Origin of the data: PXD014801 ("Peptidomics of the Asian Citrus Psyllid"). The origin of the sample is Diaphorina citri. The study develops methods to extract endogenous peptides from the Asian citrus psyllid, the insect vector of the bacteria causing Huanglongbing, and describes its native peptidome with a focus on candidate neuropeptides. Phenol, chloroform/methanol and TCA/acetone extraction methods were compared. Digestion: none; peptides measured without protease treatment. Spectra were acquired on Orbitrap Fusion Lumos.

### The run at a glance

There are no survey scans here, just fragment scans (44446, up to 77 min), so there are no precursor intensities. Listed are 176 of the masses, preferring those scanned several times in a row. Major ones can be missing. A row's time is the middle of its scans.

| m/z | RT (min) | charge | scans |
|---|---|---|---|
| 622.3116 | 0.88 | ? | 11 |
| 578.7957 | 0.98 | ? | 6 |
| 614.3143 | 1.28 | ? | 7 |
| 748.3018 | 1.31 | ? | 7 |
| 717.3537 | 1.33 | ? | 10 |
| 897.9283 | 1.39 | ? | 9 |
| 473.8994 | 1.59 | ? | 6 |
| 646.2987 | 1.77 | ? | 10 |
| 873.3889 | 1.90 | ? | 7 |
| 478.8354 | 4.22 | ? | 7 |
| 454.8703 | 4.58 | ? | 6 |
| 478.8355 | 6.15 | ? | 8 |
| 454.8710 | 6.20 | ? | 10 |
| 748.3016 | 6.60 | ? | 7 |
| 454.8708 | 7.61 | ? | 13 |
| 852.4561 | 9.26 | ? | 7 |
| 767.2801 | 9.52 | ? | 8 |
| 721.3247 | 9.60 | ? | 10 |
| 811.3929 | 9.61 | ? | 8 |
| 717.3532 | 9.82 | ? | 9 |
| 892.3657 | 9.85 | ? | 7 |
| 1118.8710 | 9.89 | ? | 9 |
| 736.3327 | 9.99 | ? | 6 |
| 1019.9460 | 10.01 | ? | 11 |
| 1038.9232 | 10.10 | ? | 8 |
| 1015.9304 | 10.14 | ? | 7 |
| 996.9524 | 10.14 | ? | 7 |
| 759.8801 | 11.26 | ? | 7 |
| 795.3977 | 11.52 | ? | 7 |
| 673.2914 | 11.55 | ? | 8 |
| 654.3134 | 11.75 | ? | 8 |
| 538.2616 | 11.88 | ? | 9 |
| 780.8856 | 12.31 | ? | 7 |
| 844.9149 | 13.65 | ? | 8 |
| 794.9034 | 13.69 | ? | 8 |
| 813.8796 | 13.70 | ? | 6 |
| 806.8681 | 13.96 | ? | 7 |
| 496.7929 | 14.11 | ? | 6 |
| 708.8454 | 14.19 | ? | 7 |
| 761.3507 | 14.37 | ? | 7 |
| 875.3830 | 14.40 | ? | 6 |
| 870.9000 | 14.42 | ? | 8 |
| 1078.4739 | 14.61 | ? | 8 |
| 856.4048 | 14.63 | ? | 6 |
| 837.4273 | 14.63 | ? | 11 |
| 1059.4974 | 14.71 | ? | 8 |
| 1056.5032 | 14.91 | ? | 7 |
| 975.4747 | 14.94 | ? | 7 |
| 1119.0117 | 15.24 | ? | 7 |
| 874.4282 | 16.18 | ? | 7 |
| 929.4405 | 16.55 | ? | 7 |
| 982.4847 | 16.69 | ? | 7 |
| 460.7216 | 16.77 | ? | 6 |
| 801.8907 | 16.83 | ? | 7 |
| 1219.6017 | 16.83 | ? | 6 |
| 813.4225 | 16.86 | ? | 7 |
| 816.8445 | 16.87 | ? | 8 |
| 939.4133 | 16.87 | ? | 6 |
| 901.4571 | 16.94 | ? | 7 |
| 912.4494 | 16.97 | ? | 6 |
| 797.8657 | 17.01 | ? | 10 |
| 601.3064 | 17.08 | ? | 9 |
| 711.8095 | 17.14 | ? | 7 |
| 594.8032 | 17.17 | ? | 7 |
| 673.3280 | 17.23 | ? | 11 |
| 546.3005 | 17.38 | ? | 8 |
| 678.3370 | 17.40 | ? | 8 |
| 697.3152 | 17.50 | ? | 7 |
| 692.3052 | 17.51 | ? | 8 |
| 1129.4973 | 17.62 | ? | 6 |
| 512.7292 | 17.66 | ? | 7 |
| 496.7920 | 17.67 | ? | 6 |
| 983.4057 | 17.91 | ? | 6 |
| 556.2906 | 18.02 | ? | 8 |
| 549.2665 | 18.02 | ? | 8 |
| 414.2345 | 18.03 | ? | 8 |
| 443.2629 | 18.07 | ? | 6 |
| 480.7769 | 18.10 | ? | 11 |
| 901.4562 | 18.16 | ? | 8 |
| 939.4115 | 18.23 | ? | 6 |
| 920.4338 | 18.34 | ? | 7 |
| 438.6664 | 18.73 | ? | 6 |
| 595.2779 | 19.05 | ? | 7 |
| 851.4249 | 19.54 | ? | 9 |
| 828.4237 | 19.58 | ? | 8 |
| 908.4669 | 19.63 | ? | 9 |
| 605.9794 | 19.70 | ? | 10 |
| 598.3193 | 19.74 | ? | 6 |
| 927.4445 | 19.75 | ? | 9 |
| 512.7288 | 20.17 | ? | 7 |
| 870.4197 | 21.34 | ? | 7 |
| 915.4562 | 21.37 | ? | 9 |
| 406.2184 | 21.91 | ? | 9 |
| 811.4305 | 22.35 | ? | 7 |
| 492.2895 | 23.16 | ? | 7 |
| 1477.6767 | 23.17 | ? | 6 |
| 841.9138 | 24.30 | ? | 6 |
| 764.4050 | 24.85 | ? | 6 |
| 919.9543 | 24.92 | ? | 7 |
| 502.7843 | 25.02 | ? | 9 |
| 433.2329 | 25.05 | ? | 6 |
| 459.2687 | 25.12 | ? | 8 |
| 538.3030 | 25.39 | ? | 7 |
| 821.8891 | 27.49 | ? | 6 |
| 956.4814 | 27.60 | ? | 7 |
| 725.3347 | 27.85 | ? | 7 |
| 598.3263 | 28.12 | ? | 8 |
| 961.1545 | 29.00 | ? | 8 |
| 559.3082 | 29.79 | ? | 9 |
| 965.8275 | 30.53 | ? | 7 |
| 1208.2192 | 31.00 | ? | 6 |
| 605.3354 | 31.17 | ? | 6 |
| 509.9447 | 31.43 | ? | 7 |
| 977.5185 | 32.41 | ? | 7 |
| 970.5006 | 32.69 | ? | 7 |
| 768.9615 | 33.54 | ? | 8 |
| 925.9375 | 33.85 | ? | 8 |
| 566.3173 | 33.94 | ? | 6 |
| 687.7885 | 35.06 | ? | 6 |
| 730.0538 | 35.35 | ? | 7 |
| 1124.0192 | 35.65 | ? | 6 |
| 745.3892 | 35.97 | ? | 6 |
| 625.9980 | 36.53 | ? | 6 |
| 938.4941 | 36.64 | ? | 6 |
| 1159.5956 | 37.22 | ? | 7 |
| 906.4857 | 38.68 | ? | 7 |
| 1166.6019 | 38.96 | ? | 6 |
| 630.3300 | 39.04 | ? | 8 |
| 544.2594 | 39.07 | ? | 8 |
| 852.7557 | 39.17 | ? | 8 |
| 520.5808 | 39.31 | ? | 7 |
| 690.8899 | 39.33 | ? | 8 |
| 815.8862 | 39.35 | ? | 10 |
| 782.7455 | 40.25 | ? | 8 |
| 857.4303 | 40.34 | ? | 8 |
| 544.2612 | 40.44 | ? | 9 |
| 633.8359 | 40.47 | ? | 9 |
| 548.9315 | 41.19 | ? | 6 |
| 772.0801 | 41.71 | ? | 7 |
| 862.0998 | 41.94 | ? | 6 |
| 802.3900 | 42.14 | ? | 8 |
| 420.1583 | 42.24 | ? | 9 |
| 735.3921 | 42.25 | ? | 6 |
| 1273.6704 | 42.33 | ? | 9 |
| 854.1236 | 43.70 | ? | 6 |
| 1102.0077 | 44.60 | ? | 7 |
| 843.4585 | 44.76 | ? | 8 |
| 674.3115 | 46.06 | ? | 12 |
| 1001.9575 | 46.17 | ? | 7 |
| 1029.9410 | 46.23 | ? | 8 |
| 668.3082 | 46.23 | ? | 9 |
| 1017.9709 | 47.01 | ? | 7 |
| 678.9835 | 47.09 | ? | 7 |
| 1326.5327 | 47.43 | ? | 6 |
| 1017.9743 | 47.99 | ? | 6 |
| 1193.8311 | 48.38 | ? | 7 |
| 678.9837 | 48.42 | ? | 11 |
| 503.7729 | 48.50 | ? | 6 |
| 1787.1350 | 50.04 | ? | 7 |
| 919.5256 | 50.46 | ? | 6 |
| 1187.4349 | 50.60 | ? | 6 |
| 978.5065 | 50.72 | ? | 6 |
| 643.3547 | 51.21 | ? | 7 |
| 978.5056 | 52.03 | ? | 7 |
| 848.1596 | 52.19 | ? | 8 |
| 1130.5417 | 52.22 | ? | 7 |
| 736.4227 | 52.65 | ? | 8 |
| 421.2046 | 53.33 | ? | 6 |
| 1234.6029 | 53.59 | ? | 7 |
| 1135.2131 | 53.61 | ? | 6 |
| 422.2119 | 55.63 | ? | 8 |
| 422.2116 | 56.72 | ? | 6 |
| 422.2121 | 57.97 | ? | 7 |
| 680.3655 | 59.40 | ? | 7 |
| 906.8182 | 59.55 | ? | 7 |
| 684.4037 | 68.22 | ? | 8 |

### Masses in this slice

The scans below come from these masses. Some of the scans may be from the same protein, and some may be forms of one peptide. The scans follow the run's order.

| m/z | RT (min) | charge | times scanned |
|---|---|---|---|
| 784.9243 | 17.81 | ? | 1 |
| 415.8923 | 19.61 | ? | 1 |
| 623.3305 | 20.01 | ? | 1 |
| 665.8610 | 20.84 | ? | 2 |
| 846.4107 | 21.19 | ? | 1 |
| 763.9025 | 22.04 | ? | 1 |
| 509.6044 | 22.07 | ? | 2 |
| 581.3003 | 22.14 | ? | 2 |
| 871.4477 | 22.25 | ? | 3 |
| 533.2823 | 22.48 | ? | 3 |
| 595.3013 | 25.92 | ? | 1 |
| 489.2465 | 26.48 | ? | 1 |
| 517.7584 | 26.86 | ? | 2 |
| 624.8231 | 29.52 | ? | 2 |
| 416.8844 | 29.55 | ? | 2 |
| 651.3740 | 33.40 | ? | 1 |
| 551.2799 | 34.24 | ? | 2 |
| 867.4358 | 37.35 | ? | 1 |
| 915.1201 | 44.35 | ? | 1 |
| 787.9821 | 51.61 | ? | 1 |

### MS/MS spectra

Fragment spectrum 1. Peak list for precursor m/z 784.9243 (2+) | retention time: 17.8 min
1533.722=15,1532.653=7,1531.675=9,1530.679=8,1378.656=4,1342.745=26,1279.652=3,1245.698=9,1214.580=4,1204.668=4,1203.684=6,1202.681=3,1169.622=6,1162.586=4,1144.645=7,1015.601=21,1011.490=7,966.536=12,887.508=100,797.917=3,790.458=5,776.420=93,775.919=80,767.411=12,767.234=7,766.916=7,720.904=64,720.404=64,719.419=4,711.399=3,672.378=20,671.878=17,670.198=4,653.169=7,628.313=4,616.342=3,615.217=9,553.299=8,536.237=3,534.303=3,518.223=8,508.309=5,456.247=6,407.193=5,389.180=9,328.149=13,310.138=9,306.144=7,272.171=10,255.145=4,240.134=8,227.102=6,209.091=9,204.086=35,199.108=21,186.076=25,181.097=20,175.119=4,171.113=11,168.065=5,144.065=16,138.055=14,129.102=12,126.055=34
Labelled peaks: 175.119 [y(1)+]; 272.171 [y(2)+]; 534.303 [y(4)+]; 719.419 [y(6)+]; 790.458 [y(7)+]; 887.508 [y(8)+]; 1015.601 [y(9)+]; 508.309 [y(9)++]; 1144.645 [y(10)+]; 1245.698 [y(11)+]; 1342.745 [y(12)+]; 671.878 [y(12)++]; 720.404 [y(13)++]; 227.102 [b(2)+]; 255.145 [y(2)-NH3+]; 711.399 [y(13)-H2O++]; 209.091 [b(2)-H2O+]; 306.144 [b(3)-H2O+]; 407.193 [b(4)-H2O+]; 536.237 [b(5)-H2O+]; 199.108 [a(2)+]; 775.919 [p-H2O++]; 776.420 [p-NH3++]; 310.138 [internal PTE-H2O]; 328.149 [internal PTE]; 456.247 [internal PTEK]; 553.299 [internal PPTEK]; 616.342 [internal PAGKYV]; 672.378 [y(12)++ iso1]; 720.904 [y(13)++ iso1]
Best hit: EPPTEKPAGKYVPR
Assignment confidence: very strong
Close rivals: none in contention

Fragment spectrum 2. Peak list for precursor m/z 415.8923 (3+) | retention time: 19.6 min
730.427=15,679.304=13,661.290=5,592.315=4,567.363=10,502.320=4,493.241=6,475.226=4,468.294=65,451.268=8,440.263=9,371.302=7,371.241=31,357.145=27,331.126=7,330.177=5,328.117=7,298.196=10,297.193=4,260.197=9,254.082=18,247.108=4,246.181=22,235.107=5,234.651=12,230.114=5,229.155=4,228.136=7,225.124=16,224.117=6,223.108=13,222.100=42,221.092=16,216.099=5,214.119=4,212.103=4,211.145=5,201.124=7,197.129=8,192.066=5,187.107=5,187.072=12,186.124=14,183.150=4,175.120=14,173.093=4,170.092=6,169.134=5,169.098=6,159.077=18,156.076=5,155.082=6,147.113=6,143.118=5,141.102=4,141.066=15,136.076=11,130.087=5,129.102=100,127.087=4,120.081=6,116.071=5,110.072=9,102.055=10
Labelled peaks: 175.120 [y(1)+]; 371.241 [y(3)+]; 186.124 [y(3)++]; 468.294 [y(4)+]; 234.651 [y(4)++]; 567.363 [y(5)+]; 730.427 [y(6)+]; 187.072 [b(2)+]; 331.126 [b(4)+]; 679.304 [b(7)+]; 451.268 [y(4)-NH3+]; 661.290 [b(7)-H2O+]; 159.077 [a(2)+]; 330.177 [internal SGGK]; 102.055 [imm(E)]; 136.076 [imm(Y)]
Best hit: GESGGKYVPPVR
Assignment confidence: very strong
Close rivals: none in contention

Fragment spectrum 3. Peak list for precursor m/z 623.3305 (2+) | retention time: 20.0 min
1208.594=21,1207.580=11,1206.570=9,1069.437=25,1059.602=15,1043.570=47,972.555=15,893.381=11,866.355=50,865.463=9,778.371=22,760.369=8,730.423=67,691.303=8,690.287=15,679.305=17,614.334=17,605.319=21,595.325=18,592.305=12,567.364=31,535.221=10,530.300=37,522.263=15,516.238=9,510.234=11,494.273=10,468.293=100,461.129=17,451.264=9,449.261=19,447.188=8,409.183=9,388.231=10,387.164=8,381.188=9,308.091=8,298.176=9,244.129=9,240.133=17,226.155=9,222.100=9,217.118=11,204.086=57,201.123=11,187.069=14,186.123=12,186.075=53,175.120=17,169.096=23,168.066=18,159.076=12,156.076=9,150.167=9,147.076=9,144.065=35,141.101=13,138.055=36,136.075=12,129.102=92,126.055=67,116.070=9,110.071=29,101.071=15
The same neutral mass as scan 2, in a different charge state and at about the same time. Shared peaks include scan 2's b(2)+, b(7)+, y(1)+, y(4)+, y(5)+ and y(6)+.
Labelled peaks: 175.120 [y(1)+]; 468.293 [y(4)+]; 567.364 [y(5)+]; 730.423 [y(6)+]; 972.555 [y(9)+]; 1059.602 [y(10)+]; 530.300 [y(10)++]; 187.069 [b(2)+]; 516.238 [b(6)+]; 679.305 [b(7)+]; 778.371 [b(8)+]; 451.264 [y(4)-NH3+]; 760.369 [b(8)-H2O+]; 159.076 [a(2)+]; 614.334 [p-H2O++]; 136.075 [imm(Y)]
Best hit: GESGGKYVPPVR
Assignment confidence: very strong
Close rivals: none in contention

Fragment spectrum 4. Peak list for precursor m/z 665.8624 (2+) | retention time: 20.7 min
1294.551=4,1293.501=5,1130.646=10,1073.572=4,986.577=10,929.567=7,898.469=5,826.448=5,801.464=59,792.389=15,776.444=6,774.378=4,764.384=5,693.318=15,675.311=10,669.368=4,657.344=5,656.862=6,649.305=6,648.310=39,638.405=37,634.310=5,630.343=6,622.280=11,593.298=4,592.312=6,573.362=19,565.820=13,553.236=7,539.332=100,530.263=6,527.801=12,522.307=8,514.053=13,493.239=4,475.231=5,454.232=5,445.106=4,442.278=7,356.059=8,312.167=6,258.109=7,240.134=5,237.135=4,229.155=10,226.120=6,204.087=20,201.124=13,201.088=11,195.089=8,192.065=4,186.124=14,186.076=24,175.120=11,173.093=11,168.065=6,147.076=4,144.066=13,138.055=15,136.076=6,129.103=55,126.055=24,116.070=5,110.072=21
Labelled peaks: 175.120 [y(1)+]; 442.278 [y(4)+]; 539.332 [y(5)+]; 638.405 [y(6)+]; 801.464 [y(7)+]; 929.567 [y(8)+]; 986.577 [y(9)+]; 1130.646 [y(11)+]; 565.820 [y(11)++]; 630.343 [y(12)++]; 201.088 [b(2)+]; 258.109 [b(3)+]; 530.263 [b(6)+]; 693.318 [b(7)+]; 792.389 [b(8)+]; 522.307 [y(5)-NH3+]; 675.311 [b(7)-H2O+]; 774.378 [b(8)-H2O+]; 173.093 [a(2)+]; 656.862 [p-H2O++]; 657.344 [p-NH3++]; 186.124 [internal GK]; 136.076 [imm(Y)]
Best hit: AEGSGKYVPPVAR
Assignment confidence: very strong
Close rivals: none in contention

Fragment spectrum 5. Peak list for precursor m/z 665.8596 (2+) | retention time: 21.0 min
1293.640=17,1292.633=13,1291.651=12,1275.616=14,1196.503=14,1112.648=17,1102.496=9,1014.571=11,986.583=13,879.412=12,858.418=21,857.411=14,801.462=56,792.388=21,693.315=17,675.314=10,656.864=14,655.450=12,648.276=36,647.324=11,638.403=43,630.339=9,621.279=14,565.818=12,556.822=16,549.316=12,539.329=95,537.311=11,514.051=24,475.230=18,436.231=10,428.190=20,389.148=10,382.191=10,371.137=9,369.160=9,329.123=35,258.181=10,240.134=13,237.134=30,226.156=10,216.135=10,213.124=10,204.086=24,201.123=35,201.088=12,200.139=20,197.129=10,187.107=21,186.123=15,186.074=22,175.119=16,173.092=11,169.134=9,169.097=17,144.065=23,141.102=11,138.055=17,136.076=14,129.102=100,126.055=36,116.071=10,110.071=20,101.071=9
The same precursor as scan 4 and at about the same time. Shared peaks include that scan's b(8)+, y(1)+, y(5)+, y(6)+, y(7)+, y(9)+, y(11)++ and y(12)++.
Labelled peaks: 175.119 [y(1)+]; 539.329 [y(5)+]; 638.403 [y(6)+]; 801.462 [y(7)+]; 986.583 [y(9)+]; 537.311 [y(10)++]; 565.818 [y(11)++]; 630.339 [y(12)++]; 201.088 [b(2)+]; 693.315 [b(7)+]; 792.388 [b(8)+]; 556.822 [y(11)-H2O++]; 675.314 [b(7)-H2O+]; 173.092 [a(2)+]; 136.076 [imm(Y)]
Best hit: AEGSGKYVPPVAR
Assignment confidence: very strong
Close rivals: none in contention

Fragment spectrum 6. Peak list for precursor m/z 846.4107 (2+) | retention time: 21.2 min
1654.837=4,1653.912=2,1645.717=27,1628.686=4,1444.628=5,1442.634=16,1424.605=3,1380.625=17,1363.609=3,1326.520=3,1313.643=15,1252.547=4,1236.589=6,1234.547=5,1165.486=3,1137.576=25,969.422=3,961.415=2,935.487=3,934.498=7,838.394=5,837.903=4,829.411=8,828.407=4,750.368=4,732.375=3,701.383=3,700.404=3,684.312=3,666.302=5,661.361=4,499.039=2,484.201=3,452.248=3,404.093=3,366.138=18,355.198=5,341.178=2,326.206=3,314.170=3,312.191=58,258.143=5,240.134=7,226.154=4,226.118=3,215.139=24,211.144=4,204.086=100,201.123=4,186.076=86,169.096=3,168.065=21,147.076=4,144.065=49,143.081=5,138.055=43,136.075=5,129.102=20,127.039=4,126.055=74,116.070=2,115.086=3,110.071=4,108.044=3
Labelled peaks: 215.139 [y(2)+]; 312.191 [y(3)+]; 143.081 [b(2)+]; 961.415 [b(9)+]; 1380.625 [b(12)+]; 829.411 [y(7)-NH3+]; 484.201 [b(5)-H2O+]; 1234.547 [b(11)-H2O+]; 1363.609 [b(12)-NH3+]; 115.086 [a(2)+]; 136.075 [imm(Y)]
Best hit: AAETEEKSDKYQPPV
Assignment confidence: strong
Close rivals: none in contention

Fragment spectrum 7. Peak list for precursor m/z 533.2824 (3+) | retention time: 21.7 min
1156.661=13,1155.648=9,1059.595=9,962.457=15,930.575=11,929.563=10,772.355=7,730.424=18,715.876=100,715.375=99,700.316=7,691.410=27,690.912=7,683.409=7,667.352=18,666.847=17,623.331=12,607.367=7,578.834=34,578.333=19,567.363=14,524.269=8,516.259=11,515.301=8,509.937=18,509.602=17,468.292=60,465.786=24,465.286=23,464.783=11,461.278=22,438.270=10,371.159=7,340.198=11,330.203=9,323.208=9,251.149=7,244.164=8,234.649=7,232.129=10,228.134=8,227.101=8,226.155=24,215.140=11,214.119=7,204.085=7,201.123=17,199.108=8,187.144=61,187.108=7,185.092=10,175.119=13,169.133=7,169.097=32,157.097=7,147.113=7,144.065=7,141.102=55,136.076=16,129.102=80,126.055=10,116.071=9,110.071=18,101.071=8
Relative to scan 2, the neutral mass is about 352.17 Da heavier. The peaks in common include that scan's y(1)+, y(4)+, y(4)++, y(5)+ and y(6)+.
Labelled peaks: 175.119 [y(1)+]; 468.292 [y(4)+]; 234.649 [y(4)++]; 567.363 [y(5)+]; 730.424 [y(6)+]; 1059.595 [y(10)+]; 623.331 [y(12)++]; 666.847 [y(13)++]; 715.375 [y(14)++]; 509.602 [y(15)+++]; 169.097 [b(2)+]; 141.102 [a(2)+]; 371.159 [internal PSGE]; 136.076 [imm(Y)]; 509.937 [y(15)+++ iso1]; 667.352 [y(13)++ iso1]; 715.876 [y(14)++ iso1]
Best hit: APPSGESGGKYVPPVR
Assignment confidence: very strong
Close rivals: none in contention

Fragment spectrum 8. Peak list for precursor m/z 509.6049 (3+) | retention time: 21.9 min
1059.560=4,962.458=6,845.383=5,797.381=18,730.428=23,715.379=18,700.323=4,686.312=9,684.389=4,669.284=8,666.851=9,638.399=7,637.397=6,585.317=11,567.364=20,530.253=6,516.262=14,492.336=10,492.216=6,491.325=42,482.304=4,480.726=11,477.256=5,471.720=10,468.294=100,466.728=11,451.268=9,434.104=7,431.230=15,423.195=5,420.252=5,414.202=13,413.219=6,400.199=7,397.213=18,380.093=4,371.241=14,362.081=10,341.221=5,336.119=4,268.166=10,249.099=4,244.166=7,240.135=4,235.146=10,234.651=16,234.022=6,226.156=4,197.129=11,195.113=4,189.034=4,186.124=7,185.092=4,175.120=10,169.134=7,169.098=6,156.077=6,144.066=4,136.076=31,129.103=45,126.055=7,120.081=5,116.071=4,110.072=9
Compared with scan 7, this peptide measures about 71.03 Da lighter. The peaks in common include scan 7's y(1)+, y(4)+, y(4)++, y(5)+, y(6)+, y(13)++ and y(14)++.
Labelled peaks: 175.120 [y(1)+]; 371.241 [y(3)+]; 186.124 [y(3)++]; 468.294 [y(4)+]; 234.651 [y(4)++]; 567.364 [y(5)+]; 730.428 [y(6)+]; 666.851 [y(13)++]; 715.379 [y(14)++]; 477.256 [y(14)+++]; 195.113 [b(2)+]; 669.284 [b(8)+]; 797.381 [b(9)+]; 480.726 [b(10)++]; 451.268 [y(4)-NH3+]; 471.720 [b(10)-H2O++]; 169.134 [internal VP-CO]; 185.092 [internal PS]; 197.129 [internal VP]; 136.076 [imm(Y)]
Best hit: PPSGESGGKYVPPVR
Assignment confidence: very strong
Close rivals: none in contention

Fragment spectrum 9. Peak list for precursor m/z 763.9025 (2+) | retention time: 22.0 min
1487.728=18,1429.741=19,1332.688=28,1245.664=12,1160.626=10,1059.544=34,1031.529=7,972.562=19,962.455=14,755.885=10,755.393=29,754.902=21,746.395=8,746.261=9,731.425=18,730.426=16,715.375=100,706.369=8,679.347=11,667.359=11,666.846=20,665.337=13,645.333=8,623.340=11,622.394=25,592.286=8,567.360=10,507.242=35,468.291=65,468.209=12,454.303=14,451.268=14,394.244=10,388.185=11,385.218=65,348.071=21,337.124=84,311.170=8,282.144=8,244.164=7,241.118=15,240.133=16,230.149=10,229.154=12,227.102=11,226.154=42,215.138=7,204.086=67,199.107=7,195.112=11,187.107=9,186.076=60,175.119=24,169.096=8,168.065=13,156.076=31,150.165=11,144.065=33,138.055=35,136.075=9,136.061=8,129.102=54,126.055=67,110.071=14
Same neutral mass as scan 8, in a different charge state and at about the same time. Recurring here: scan 8's b(2)+, y(1)+, y(4)+, y(5)+, y(6)+, y(13)++ and y(14)++.
Labelled peaks: 175.119 [y(1)+]; 468.291 [y(4)+]; 567.360 [y(5)+]; 730.426 [y(6)+]; 972.562 [y(9)+]; 1245.664 [y(12)+]; 1332.688 [y(13)+]; 666.846 [y(13)++]; 1429.741 [y(14)+]; 715.375 [y(14)++]; 195.112 [b(2)+]; 282.144 [b(3)+]; 468.209 [b(5)+]; 451.268 [y(4)-NH3+]; 706.369 [y(14)-H2O++]; 754.902 [p-H2O++]; 755.393 [p-NH3++]; 136.075 [imm(Y)]
Best hit: PPSGESGGKYVPPVR
Assignment confidence: very strong
Close rivals: none in contention

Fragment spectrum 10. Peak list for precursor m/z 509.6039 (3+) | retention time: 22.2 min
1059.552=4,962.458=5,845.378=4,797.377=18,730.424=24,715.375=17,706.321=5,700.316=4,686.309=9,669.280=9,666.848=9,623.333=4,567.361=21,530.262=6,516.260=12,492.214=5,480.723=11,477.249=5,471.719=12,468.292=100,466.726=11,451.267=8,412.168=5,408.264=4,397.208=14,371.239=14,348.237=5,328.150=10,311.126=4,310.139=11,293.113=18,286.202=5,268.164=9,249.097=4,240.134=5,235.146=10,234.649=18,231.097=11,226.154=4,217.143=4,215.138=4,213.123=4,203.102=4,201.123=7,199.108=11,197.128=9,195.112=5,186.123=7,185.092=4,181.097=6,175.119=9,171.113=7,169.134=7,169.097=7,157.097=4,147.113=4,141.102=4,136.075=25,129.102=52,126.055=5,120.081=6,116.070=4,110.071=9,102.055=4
The same neutral mass as scan 9, at another charge and at about the same time. The peaks in common include scan 9's b(2)+, y(1)+, y(4)+, y(5)+, y(6)+, y(13)++ and y(14)++.
Labelled peaks: 175.119 [y(1)+]; 371.239 [y(3)+]; 186.123 [y(3)++]; 468.292 [y(4)+]; 234.649 [y(4)++]; 567.361 [y(5)+]; 730.424 [y(6)+]; 623.333 [y(12)++]; 666.848 [y(13)++]; 715.375 [y(14)++]; 477.249 [y(14)+++]; 195.112 [b(2)+]; 669.280 [b(8)+]; 797.377 [b(9)+]; 480.723 [b(10)++]; 530.262 [b(11)++]; 451.267 [y(4)-NH3+]; 471.719 [b(10)-H2O++]; 157.097 [internal PS-CO]; 169.134 [internal VP-CO]; 185.092 [internal PS]; 197.128 [internal VP]; 102.055 [imm(E)]; 136.075 [imm(Y)]
Best hit: PPSGESGGKYVPPVR
Assignment confidence: very strong
Close rivals: none in contention

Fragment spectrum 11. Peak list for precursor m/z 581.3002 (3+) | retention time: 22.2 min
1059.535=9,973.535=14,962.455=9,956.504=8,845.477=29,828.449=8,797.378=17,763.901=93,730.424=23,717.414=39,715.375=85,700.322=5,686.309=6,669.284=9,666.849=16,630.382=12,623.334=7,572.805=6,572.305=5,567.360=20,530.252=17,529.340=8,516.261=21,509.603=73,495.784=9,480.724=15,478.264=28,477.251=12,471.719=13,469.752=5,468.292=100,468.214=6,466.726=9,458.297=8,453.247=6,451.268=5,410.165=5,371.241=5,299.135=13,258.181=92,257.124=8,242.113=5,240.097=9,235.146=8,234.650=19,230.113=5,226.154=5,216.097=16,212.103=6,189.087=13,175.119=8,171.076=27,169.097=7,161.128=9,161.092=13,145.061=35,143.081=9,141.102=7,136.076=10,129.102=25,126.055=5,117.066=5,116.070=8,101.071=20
Compared with scan 7, this peptide measures about 144.05 Da heavier. Recurring here: that scan's y(4)+, y(4)++, y(5)+, y(6)+, y(12)++, y(13)++, y(14)++ and y(15)+++.
Labelled peaks: 175.119 [y(1)+]; 371.241 [y(3)+]; 468.292 [y(4)+]; 234.650 [y(4)++]; 567.360 [y(5)+]; 730.424 [y(6)+]; 623.334 [y(12)++]; 666.849 [y(13)++]; 715.375 [y(14)++]; 763.901 [y(15)++]; 509.603 [y(15)+++]; 145.061 [b(2)+]; 216.097 [b(3)+]; 451.268 [y(4)-NH3+]; 117.066 [a(2)+]; 141.102 [internal AP-CO]; 169.097 [internal AP]; 242.113 [internal PSG]; 136.076 [imm(Y)]
Best hit: SGAPPSGESGGKYVPPVR
Assignment confidence: very strong
Close rivals: none in contention

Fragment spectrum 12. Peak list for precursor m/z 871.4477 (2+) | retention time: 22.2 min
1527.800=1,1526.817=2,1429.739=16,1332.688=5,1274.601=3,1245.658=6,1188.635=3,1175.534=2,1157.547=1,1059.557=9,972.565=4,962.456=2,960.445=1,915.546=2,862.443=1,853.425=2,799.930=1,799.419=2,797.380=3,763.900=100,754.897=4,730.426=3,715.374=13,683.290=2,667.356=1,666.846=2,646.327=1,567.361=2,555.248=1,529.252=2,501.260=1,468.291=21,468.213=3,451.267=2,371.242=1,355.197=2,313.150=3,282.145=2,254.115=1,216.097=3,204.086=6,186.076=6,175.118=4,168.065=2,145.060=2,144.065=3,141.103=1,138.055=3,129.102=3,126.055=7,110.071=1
Same neutral mass as scan 11, in a different charge state and at about the same time. Shared peaks include scan 11's y(1)+, y(3)+, y(4)+, y(5)+, y(6)+, y(13)++, y(14)++ and y(15)++.
Labelled peaks: 175.118 [y(1)+]; 371.242 [y(3)+]; 468.291 [y(4)+]; 567.361 [y(5)+]; 730.426 [y(6)+]; 915.546 [y(8)+]; 972.565 [y(9)+]; 1188.635 [y(11)+]; 1245.658 [y(12)+]; 1332.688 [y(13)+]; 666.846 [y(13)++]; 1429.739 [y(14)+]; 715.374 [y(14)++]; 763.900 [y(15)++]; 799.419 [y(16)++]; 145.060 [b(2)+]; 216.097 [b(3)+]; 313.150 [b(4)+]; 683.290 [b(8)+]; 1175.534 [b(13)+]; 1274.601 [b(14)+]; 451.267 [y(4)-NH3+]; 754.897 [y(15)-H2O++]; 862.443 [p-H2O++]; 282.145 [internal PPS]
Best hit: SGAPPSGESGGKYVPPVR
Assignment confidence: very strong
Close rivals: none in contention

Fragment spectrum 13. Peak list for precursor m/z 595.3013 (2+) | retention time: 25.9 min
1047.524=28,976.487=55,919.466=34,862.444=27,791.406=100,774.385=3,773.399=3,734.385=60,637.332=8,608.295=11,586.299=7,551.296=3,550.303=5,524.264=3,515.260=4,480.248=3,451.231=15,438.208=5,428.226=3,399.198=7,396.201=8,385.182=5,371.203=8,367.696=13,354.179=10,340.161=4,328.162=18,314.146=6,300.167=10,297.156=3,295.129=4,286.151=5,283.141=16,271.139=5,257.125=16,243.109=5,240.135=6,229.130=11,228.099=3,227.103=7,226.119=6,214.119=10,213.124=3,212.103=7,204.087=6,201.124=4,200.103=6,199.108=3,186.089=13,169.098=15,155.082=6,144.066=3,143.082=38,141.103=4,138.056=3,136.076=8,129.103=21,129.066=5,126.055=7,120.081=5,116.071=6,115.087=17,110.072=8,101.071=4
Labelled peaks: 295.129 [y(2)+]; 451.231 [y(3)+]; 550.303 [y(4)+]; 637.332 [y(5)+]; 734.385 [y(6)+]; 367.696 [y(6)++]; 791.406 [y(7)+]; 862.444 [y(8)+]; 919.466 [y(9)+]; 976.487 [y(10)+]; 1047.524 [y(11)+]; 524.264 [y(11)++]; 143.082 [b(2)+]; 214.119 [b(3)+]; 271.139 [b(4)+]; 328.162 [b(5)+]; 399.198 [b(6)+]; 773.399 [y(7)-H2O+]; 774.385 [y(7)-NH3+]; 515.260 [y(11)-H2O++]; 438.208 [b(7)-H2O+]; 115.087 [a(2)+]; 300.167 [a(5)+]; 371.203 [a(6)+]; 586.299 [p-H2O++]; 101.071 [internal AG-CO]; 129.066 [internal AG]; 155.082 [internal GP]; 186.089 [internal AGG]; 200.103 [internal AAG]; 226.119 [internal AGP]; 243.109 [internal GGAG]; 257.125 [internal AAGG]; 283.141 [internal GAGP]; 120.081 [imm(F)]
Best hit: AAAGGAGPSVRFE
Assignment confidence: very strong
Close rivals: none in contention

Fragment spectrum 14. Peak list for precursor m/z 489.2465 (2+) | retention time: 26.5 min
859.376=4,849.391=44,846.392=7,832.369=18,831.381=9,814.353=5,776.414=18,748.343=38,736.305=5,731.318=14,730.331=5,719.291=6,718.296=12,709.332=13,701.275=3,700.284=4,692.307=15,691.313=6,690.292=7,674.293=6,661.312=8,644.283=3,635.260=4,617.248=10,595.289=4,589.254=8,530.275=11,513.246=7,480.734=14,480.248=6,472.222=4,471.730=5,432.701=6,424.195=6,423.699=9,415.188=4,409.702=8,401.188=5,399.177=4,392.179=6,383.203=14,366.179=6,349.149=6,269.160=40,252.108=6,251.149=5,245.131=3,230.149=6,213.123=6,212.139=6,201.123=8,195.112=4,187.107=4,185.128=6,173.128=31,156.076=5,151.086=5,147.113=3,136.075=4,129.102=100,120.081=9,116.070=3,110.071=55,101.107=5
Labelled peaks: 269.160 [y(2)+]; 383.203 [y(3)+]; 530.275 [y(4)+]; 661.312 [y(5)+]; 748.343 [y(6)+]; 849.391 [y(7)+]; 230.149 [b(2)+]; 595.289 [b(5)+]; 709.332 [b(6)+]; 846.392 [b(7)+]; 423.699 [b(7)++]; 251.149 [y(2)-H2O+]; 366.179 [y(3)-NH3+]; 513.246 [y(4)-NH3+]; 644.283 [y(5)-NH3+]; 730.331 [y(6)-H2O+]; 731.318 [y(6)-NH3+]; 831.381 [y(7)-H2O+]; 832.369 [y(7)-NH3+]; 212.139 [b(2)-H2O+]; 213.123 [b(2)-NH3+]; 692.307 [b(6)-NH3+]; 415.188 [b(7)-NH3++]; 101.107 [a(1)+]; 480.734 [p-NH3++]; 252.108 [internal NH]; 399.177 [internal FNH]; 110.071 [imm(H)]; 120.081 [imm(F)]
Best hit: KTSMFNHI
Assignment confidence: very strong
Close rivals: none in contention

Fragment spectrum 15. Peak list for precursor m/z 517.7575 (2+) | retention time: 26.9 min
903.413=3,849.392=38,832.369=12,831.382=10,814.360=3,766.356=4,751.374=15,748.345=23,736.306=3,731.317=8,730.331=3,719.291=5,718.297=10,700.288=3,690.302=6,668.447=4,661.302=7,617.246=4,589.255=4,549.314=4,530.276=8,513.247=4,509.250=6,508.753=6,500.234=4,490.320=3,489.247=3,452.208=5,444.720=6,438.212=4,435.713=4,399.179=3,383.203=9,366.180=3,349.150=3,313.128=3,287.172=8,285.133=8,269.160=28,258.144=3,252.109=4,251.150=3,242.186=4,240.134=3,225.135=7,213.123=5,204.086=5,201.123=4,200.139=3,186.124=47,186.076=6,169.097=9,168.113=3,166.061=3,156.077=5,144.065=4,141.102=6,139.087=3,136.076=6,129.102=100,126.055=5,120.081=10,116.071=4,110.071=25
Compared with scan 14, the neutral mass is about 57.02 Da heavier. Shared peaks include that scan's y(2)+, y(3)+, y(4)+, y(6)+ and y(7)+. Shifted by that mass, divided by the ion's charge: scan 14's b(2)+ to 287.172 (b(3)+ here), b(6)+ to 766.356 (b(7)+ here), b(7)+ to 903.413 (b(8)+ here), b(7)++ to 452.208 (b(8)++ here).
Labelled peaks: 269.160 [y(2)+]; 383.203 [y(3)+]; 530.276 [y(4)+]; 748.345 [y(6)+]; 849.392 [y(7)+]; 489.247 [y(8)++]; 186.124 [b(2)+]; 287.172 [b(3)+]; 766.356 [b(7)+]; 903.413 [b(8)+]; 452.208 [b(8)++]; 251.150 [y(2)-H2O+]; 366.180 [y(3)-NH3+]; 513.247 [y(4)-NH3+]; 730.331 [y(6)-H2O+]; 731.317 [y(6)-NH3+]; 831.382 [y(7)-H2O+]; 832.369 [y(7)-NH3+]; 168.113 [b(2)-H2O+]; 169.097 [b(2)-NH3+]; 508.753 [p-H2O++]; 509.250 [p-NH3++]; 252.109 [internal NH]; 399.179 [internal FNH]; 110.071 [imm(H)]; 120.081 [imm(F)]
Best hit: GKTSMFNHI
Assignment confidence: very strong
Close rivals: none in contention

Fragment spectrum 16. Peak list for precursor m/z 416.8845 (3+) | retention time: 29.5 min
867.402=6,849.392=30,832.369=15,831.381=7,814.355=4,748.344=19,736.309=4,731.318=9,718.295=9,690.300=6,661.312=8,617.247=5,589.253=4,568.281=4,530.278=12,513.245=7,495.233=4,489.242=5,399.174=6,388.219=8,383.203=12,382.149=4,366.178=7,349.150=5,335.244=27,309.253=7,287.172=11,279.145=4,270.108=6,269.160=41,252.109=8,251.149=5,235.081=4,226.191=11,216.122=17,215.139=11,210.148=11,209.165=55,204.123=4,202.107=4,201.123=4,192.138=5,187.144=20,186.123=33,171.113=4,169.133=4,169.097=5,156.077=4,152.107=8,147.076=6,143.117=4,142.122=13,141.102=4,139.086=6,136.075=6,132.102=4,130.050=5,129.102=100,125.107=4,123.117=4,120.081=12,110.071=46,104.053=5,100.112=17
Against scan 15, this peptide measures about 214.13 Da heavier. Shared peaks include scan 15's y(2)+, y(3)+, y(6)+, y(7)+ and y(8)++.
Labelled peaks: 132.102 [y(1)+]; 269.160 [y(2)+]; 383.203 [y(3)+]; 661.312 [y(5)+]; 748.344 [y(6)+]; 849.392 [y(7)+]; 489.242 [y(8)++]; 568.281 [y(10)++]; 215.139 [b(2)+]; 251.149 [y(2)-H2O+]; 366.178 [y(3)-NH3+]; 513.245 [y(4)-NH3+]; 731.318 [y(6)-NH3+]; 831.381 [y(7)-H2O+]; 832.369 [y(7)-NH3+]; 187.144 [a(2)+]; 287.172 [internal TGK]; 388.219 [internal TGKT]; 399.174 [internal FNH]; 104.053 [imm(M)]; 110.071 [imm(H)]; 120.081 [imm(F)]
Best hit: LTGKTSMFNHI
Assignment confidence: very strong
Close rivals: none in contention

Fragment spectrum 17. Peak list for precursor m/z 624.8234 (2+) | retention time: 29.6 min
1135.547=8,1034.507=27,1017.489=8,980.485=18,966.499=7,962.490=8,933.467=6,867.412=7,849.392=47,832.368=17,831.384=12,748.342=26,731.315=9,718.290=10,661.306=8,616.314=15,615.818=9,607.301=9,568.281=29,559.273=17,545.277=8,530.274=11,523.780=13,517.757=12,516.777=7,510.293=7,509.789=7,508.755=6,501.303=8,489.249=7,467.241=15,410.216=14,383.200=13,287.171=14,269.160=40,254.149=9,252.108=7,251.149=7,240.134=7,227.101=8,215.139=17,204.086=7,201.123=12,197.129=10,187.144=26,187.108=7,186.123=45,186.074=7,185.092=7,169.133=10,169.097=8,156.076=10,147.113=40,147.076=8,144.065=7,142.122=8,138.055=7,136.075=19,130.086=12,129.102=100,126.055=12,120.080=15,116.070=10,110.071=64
Same neutral mass as scan 16, in a different charge state and at about the same time. The peaks in common include that scan's b(2)+, y(2)+, y(3)+, y(5)+, y(6)+, y(7)+, y(8)++ and y(10)++.
Labelled peaks: 269.160 [y(2)+]; 383.200 [y(3)+]; 530.274 [y(4)+]; 661.306 [y(5)+]; 748.342 [y(6)+]; 849.392 [y(7)+]; 489.249 [y(8)++]; 1034.507 [y(9)+]; 517.757 [y(9)++]; 1135.547 [y(10)+]; 568.281 [y(10)++]; 215.139 [b(2)+]; 501.303 [b(5)+]; 980.485 [b(9)+]; 559.273 [b(10)++]; 251.149 [y(2)-H2O+]; 731.315 [y(6)-NH3+]; 831.384 [y(7)-H2O+]; 832.368 [y(7)-NH3+]; 1017.489 [y(9)-NH3+]; 508.755 [y(9)-H2O++]; 197.129 [b(2)-H2O+]; 254.149 [b(3)-H2O+]; 187.144 [a(2)+]; 615.818 [p-H2O++]; 616.314 [p-NH3++]; 186.123 [internal GK]; 252.108 [internal NH]; 287.171 [internal TGK]; 110.071 [imm(H)]; 120.080 [imm(F)]
Best hit: LTGKTSMFNHI
Assignment confidence: very strong
Close rivals: none in contention

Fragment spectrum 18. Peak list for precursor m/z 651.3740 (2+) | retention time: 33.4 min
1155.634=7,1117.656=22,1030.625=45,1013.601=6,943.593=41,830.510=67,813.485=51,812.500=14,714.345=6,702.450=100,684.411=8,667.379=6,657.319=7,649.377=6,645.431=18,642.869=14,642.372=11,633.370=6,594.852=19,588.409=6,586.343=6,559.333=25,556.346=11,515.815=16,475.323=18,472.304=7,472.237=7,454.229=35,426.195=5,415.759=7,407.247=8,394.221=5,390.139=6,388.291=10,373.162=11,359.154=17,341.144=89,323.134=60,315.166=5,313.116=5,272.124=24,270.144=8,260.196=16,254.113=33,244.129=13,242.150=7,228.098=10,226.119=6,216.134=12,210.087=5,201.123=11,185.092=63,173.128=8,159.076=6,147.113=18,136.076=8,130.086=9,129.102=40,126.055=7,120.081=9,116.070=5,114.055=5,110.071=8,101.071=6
Labelled peaks: 147.113 [y(1)+]; 260.196 [y(2)+]; 388.291 [y(3)+]; 475.323 [y(4)+]; 588.409 [y(5)+]; 645.431 [y(6)+]; 702.450 [y(7)+]; 830.510 [y(8)+]; 415.759 [y(8)++]; 943.593 [y(9)+]; 472.304 [y(9)++]; 1030.625 [y(10)+]; 515.815 [y(10)++]; 1117.656 [y(11)+]; 559.333 [y(11)++]; 594.852 [y(12)++]; 114.055 [b(1)+]; 185.092 [b(2)+]; 272.124 [b(3)+]; 359.154 [b(4)+]; 472.237 [b(5)+]; 657.319 [b(7)+]; 714.345 [b(8)+]; 1155.634 [b(12)+]; 129.102 [y(1)-H2O+]; 130.086 [y(1)-NH3+]; 812.500 [y(8)-H2O+]; 813.485 [y(8)-NH3+]; 407.247 [y(8)-NH3++]; 1013.601 [y(10)-NH3+]; 586.343 [y(12)-NH3++]; 254.113 [b(3)-H2O+]; 341.144 [b(4)-H2O+]; 454.229 [b(5)-H2O+]; 244.129 [a(3)+]; 642.372 [p-H2O++]; 159.076 [internal AS]; 173.128 [internal SL-CO]; 201.123 [internal SL]; 216.134 [internal SK]; 242.150 [internal LQ]; 315.166 [internal GGLS]; 101.071 [imm(Q)]; 642.869 [p-H2O++ iso1]
Best hit: [Acetyl]-AASSLQGGLSKLK
Assignment confidence: very strong
Close rivals: none in contention

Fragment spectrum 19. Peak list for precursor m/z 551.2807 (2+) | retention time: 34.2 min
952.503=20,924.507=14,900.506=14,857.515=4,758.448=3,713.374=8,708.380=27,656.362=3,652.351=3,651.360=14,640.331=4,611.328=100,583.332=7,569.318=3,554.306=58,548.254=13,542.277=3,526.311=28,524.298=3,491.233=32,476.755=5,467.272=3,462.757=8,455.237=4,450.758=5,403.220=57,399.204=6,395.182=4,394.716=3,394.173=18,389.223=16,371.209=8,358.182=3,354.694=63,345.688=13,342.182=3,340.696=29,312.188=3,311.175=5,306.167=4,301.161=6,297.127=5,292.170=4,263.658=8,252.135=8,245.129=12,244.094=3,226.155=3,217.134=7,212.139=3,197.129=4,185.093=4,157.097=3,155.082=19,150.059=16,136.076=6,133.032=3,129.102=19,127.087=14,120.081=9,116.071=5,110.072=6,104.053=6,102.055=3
Labelled peaks: 150.059 [y(1)+]; 297.127 [y(2)+]; 491.233 [y(4)+]; 548.254 [y(5)+]; 301.161 [b(3)+]; 358.182 [b(4)+]; 455.237 [b(5)+]; 554.306 [b(6)+]; 611.328 [b(7)+]; 306.167 [b(7)++]; 708.380 [b(8)+]; 354.694 [b(8)++]; 403.220 [b(9)++]; 952.503 [b(10)+]; 476.755 [b(10)++]; 345.688 [b(8)-H2O++]; 526.311 [a(6)+]; 583.332 [a(7)+]; 924.507 [a(10)+]; 542.277 [p-H2O++]; 127.087 [internal GP-CO]; 129.102 [internal VG-CO]; 155.082 [internal GP]; 157.097 [internal VG]; 197.129 [internal PV]; 217.134 [internal PF-CO]; 245.129 [internal PF]; 252.135 [internal GPP]; 342.182 [internal PPF]; 399.204 [internal GPPF]; 104.053 [imm(M)]; 120.081 [imm(F)]
Best hit: SGRGPVGPPFM
Assignment confidence: very strong
Close rivals: none in contention

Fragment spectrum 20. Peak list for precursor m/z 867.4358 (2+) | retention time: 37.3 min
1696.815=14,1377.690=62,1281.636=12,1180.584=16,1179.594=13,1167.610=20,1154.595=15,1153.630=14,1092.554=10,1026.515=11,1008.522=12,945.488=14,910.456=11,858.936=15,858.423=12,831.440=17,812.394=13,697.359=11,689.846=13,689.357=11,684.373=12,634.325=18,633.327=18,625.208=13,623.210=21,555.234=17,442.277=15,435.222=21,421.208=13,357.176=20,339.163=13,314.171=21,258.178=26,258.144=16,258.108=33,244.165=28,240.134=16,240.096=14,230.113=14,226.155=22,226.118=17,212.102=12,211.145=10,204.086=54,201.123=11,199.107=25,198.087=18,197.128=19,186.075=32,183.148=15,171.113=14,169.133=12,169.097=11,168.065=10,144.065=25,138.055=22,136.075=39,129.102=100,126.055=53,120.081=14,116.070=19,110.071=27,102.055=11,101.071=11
Labelled peaks: 442.277 [y(4)+]; 684.373 [y(7)+]; 831.440 [y(8)+]; 945.488 [y(9)+]; 1092.554 [y(10)+]; 1179.594 [y(11)+]; 1377.690 [y(13)+]; 689.357 [y(13)++]; 258.108 [b(2)+]; 357.176 [b(3)+]; 240.096 [b(2)-H2O+]; 339.163 [b(3)-H2O+]; 101.071 [a(1)+]; 230.113 [a(2)+]; 858.423 [p-H2O++]; 102.055 [imm(E)]; 120.081 [imm(F)]
Best hit: QEVPTSFNFGGQPLGR
Assignment confidence: very strong
Close rivals: none in contention

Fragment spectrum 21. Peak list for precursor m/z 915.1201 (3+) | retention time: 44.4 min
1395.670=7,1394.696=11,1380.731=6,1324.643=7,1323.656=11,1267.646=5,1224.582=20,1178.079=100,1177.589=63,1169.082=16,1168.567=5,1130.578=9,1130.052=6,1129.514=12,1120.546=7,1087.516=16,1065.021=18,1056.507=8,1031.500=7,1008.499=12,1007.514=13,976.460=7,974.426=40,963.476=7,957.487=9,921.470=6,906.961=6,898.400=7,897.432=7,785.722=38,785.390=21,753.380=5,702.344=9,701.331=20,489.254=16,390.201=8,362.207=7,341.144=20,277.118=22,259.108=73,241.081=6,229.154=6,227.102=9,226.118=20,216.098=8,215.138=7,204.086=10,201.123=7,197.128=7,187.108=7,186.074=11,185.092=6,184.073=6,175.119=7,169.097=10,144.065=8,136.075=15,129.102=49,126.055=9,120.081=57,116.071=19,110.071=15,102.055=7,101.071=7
Labelled peaks: 175.119 [y(1)+]; 489.254 [y(3)+]; 701.331 [y(5)+]; 974.426 [y(8)+]; 1087.516 [y(9)+]; 1224.582 [y(10)+]; 1323.656 [y(11)+]; 1394.696 [y(12)+]; 921.470 [y(16)++]; 1007.514 [y(18)++]; 1065.021 [y(19)++]; 1177.589 [y(21)++]; 785.390 [y(21)+++]; 277.118 [b(2)+]; 390.201 [b(3)+]; 1120.546 [b(10)+]; 957.487 [b(18)++]; 753.380 [y(13)-NH3++]; 1056.507 [y(19)-NH3++]; 1168.567 [y(21)-H2O++]; 1169.082 [y(21)-NH3++]; 259.108 [b(2)-H2O+]; 1031.500 [b(9)-H2O+]; 702.344 [b(13)-NH3++]; 102.055 [a(1)+]; 362.207 [a(3)+]; 226.118 [internal PQ]; 227.102 [internal EP]; 341.144 [internal PQD]; 101.071 [imm(Q)]; 110.071 [imm(H)]; 120.081 [imm(F)]; 785.722 [y(21)+++ iso1]
Best hit: [Acetyl]-SFLPQDTAFATKAVHIGSEPDQWR
Assignment confidence: very strong
Close rivals: none in contention

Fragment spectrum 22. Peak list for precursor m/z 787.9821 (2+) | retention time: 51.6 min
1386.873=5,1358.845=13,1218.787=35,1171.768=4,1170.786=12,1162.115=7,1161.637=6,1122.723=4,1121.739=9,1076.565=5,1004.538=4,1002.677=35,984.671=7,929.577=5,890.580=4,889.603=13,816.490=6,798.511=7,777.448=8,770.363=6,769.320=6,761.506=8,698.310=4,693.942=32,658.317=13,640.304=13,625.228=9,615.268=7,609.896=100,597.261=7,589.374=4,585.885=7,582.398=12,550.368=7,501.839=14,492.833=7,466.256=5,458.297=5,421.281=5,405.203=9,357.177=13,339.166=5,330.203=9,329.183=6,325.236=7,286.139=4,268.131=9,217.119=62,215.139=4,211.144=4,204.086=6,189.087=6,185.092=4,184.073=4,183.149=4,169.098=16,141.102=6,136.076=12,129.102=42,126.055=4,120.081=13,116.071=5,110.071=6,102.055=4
Labelled peaks: 217.119 [y(2)+]; 330.203 [y(3)+]; 458.297 [y(4)+]; 798.511 [y(8)+]; 1121.739 [y(11)+]; 1218.787 [y(12)+]; 609.896 [y(12)++]; 1386.873 [y(14)+]; 693.942 [y(14)++]; 189.087 [b(2)+]; 286.139 [b(3)+]; 357.177 [b(4)+]; 777.448 [b(8)+]; 1358.845 [b(14)+]; 102.055 [y(1)-H2O+]; 268.131 [b(3)-H2O+]; 339.166 [b(4)-H2O+]; 329.183 [a(4)+]; 141.102 [internal PA-CO]; 169.098 [internal PA]; 183.149 [internal PL-CO]; 185.092 [internal SP]; 211.144 [internal PL]; 421.281 [internal PPLI]; 589.374 [internal PAPPLI]
Best hit: TSPAPPLIGGLIKLPT
Assignment confidence: very strong
Close rivals: none in contention

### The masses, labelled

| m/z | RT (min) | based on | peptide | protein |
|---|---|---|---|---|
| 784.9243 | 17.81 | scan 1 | EPPTEKPAGKYVPR | Eukaryotic translation initiation factor 3 subunit A (A0A1S3D369) |
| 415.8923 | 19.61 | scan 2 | GESGGKYVPPVR | Eukaryotic translation initiation factor 3 subunit A (A0A1S3D369) |
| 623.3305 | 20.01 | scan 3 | GESGGKYVPPVR | Eukaryotic translation initiation factor 3 subunit A (A0A1S3D369) |
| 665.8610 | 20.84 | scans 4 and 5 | AEGSGKYVPPVAR | Eukaryotic translation initiation factor 3 subunit A (A0A1S3D369) |
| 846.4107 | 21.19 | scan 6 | AAETEEKSDKYQPPV | Eukaryotic translation initiation factor 3 subunit A (A0A1S3D369) |
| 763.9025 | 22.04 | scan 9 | PPSGESGGKYVPPVR | Eukaryotic translation initiation factor 3 subunit A (A0A1S3D369) |
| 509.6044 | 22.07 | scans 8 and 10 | PPSGESGGKYVPPVR | Eukaryotic translation initiation factor 3 subunit A (A0A1S3D369) |
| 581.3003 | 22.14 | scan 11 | SGAPPSGESGGKYVPPVR | Eukaryotic translation initiation factor 3 subunit A (A0A1S3D369) |
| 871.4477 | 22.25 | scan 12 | SGAPPSGESGGKYVPPVR | Eukaryotic translation initiation factor 3 subunit A (A0A1S3D369) |
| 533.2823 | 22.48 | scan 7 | APPSGESGGKYVPPVR | Eukaryotic translation initiation factor 3 subunit A (A0A1S3D369) |
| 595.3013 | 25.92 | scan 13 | AAAGGAGPSVRFE | Eukaryotic translation initiation factor 3 subunit A (A0A1S3D369) |
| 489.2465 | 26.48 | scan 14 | KTSMFNHI | Neuropeptide ITG (A0A2U9PFR8) |
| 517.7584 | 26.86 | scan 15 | GKTSMFNHI | Neuropeptide ITG (A0A2U9PFR8) |
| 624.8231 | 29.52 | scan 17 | LTGKTSMFNHI | Neuropeptide ITG (A0A2U9PFR8) |
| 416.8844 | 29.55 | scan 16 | LTGKTSMFNHI | Neuropeptide ITG (A0A2U9PFR8) |
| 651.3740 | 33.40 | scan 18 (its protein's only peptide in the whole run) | [Acetyl]-AASSLQGGLSKLK | Phosphatidylinositol 5-phosphate 4-kinase type-2 alpha (A0A1S3CXR6) (rests on one peptide) |
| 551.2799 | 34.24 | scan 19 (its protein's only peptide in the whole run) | SGRGPVGPPFM | Uncharacterized protein LOC103519345 (A0A1S3DIU9) (rests on one peptide) |
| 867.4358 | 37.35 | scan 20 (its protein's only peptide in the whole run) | QEVPTSFNFGGQPLGR | Importin-7-like (A0A3Q0J867) (rests on one peptide) |
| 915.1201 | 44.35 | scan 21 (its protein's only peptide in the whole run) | [Acetyl]-SFLPQDTAFATKAVHIGSEPDQWR | cystathionine gamma-lyase (A0A1S3DTY5) (rests on one peptide) |
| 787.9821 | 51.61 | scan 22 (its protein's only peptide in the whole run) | TSPAPPLIGGLIKLPT | Telomerase-binding protein EST1A (A0A3Q0JDX9) (rests on one peptide) |

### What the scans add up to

- Scans 1, 2, 3, 4, 5, 6, 7, 8, 9, 10, 11, 12 and 13: 8 peptides of Eukaryotic translation initiation factor 3 subunit A (LOC103510513, A0A1S3D369). These scans cover residues 542-568, 573-587 and 590-620 of its 930 residues.
- Scans 14, 15, 16 and 17: 3 peptides of Neuropeptide ITG (A0A2U9PFR8). These scans cover residues 204-214 of its 216 residues.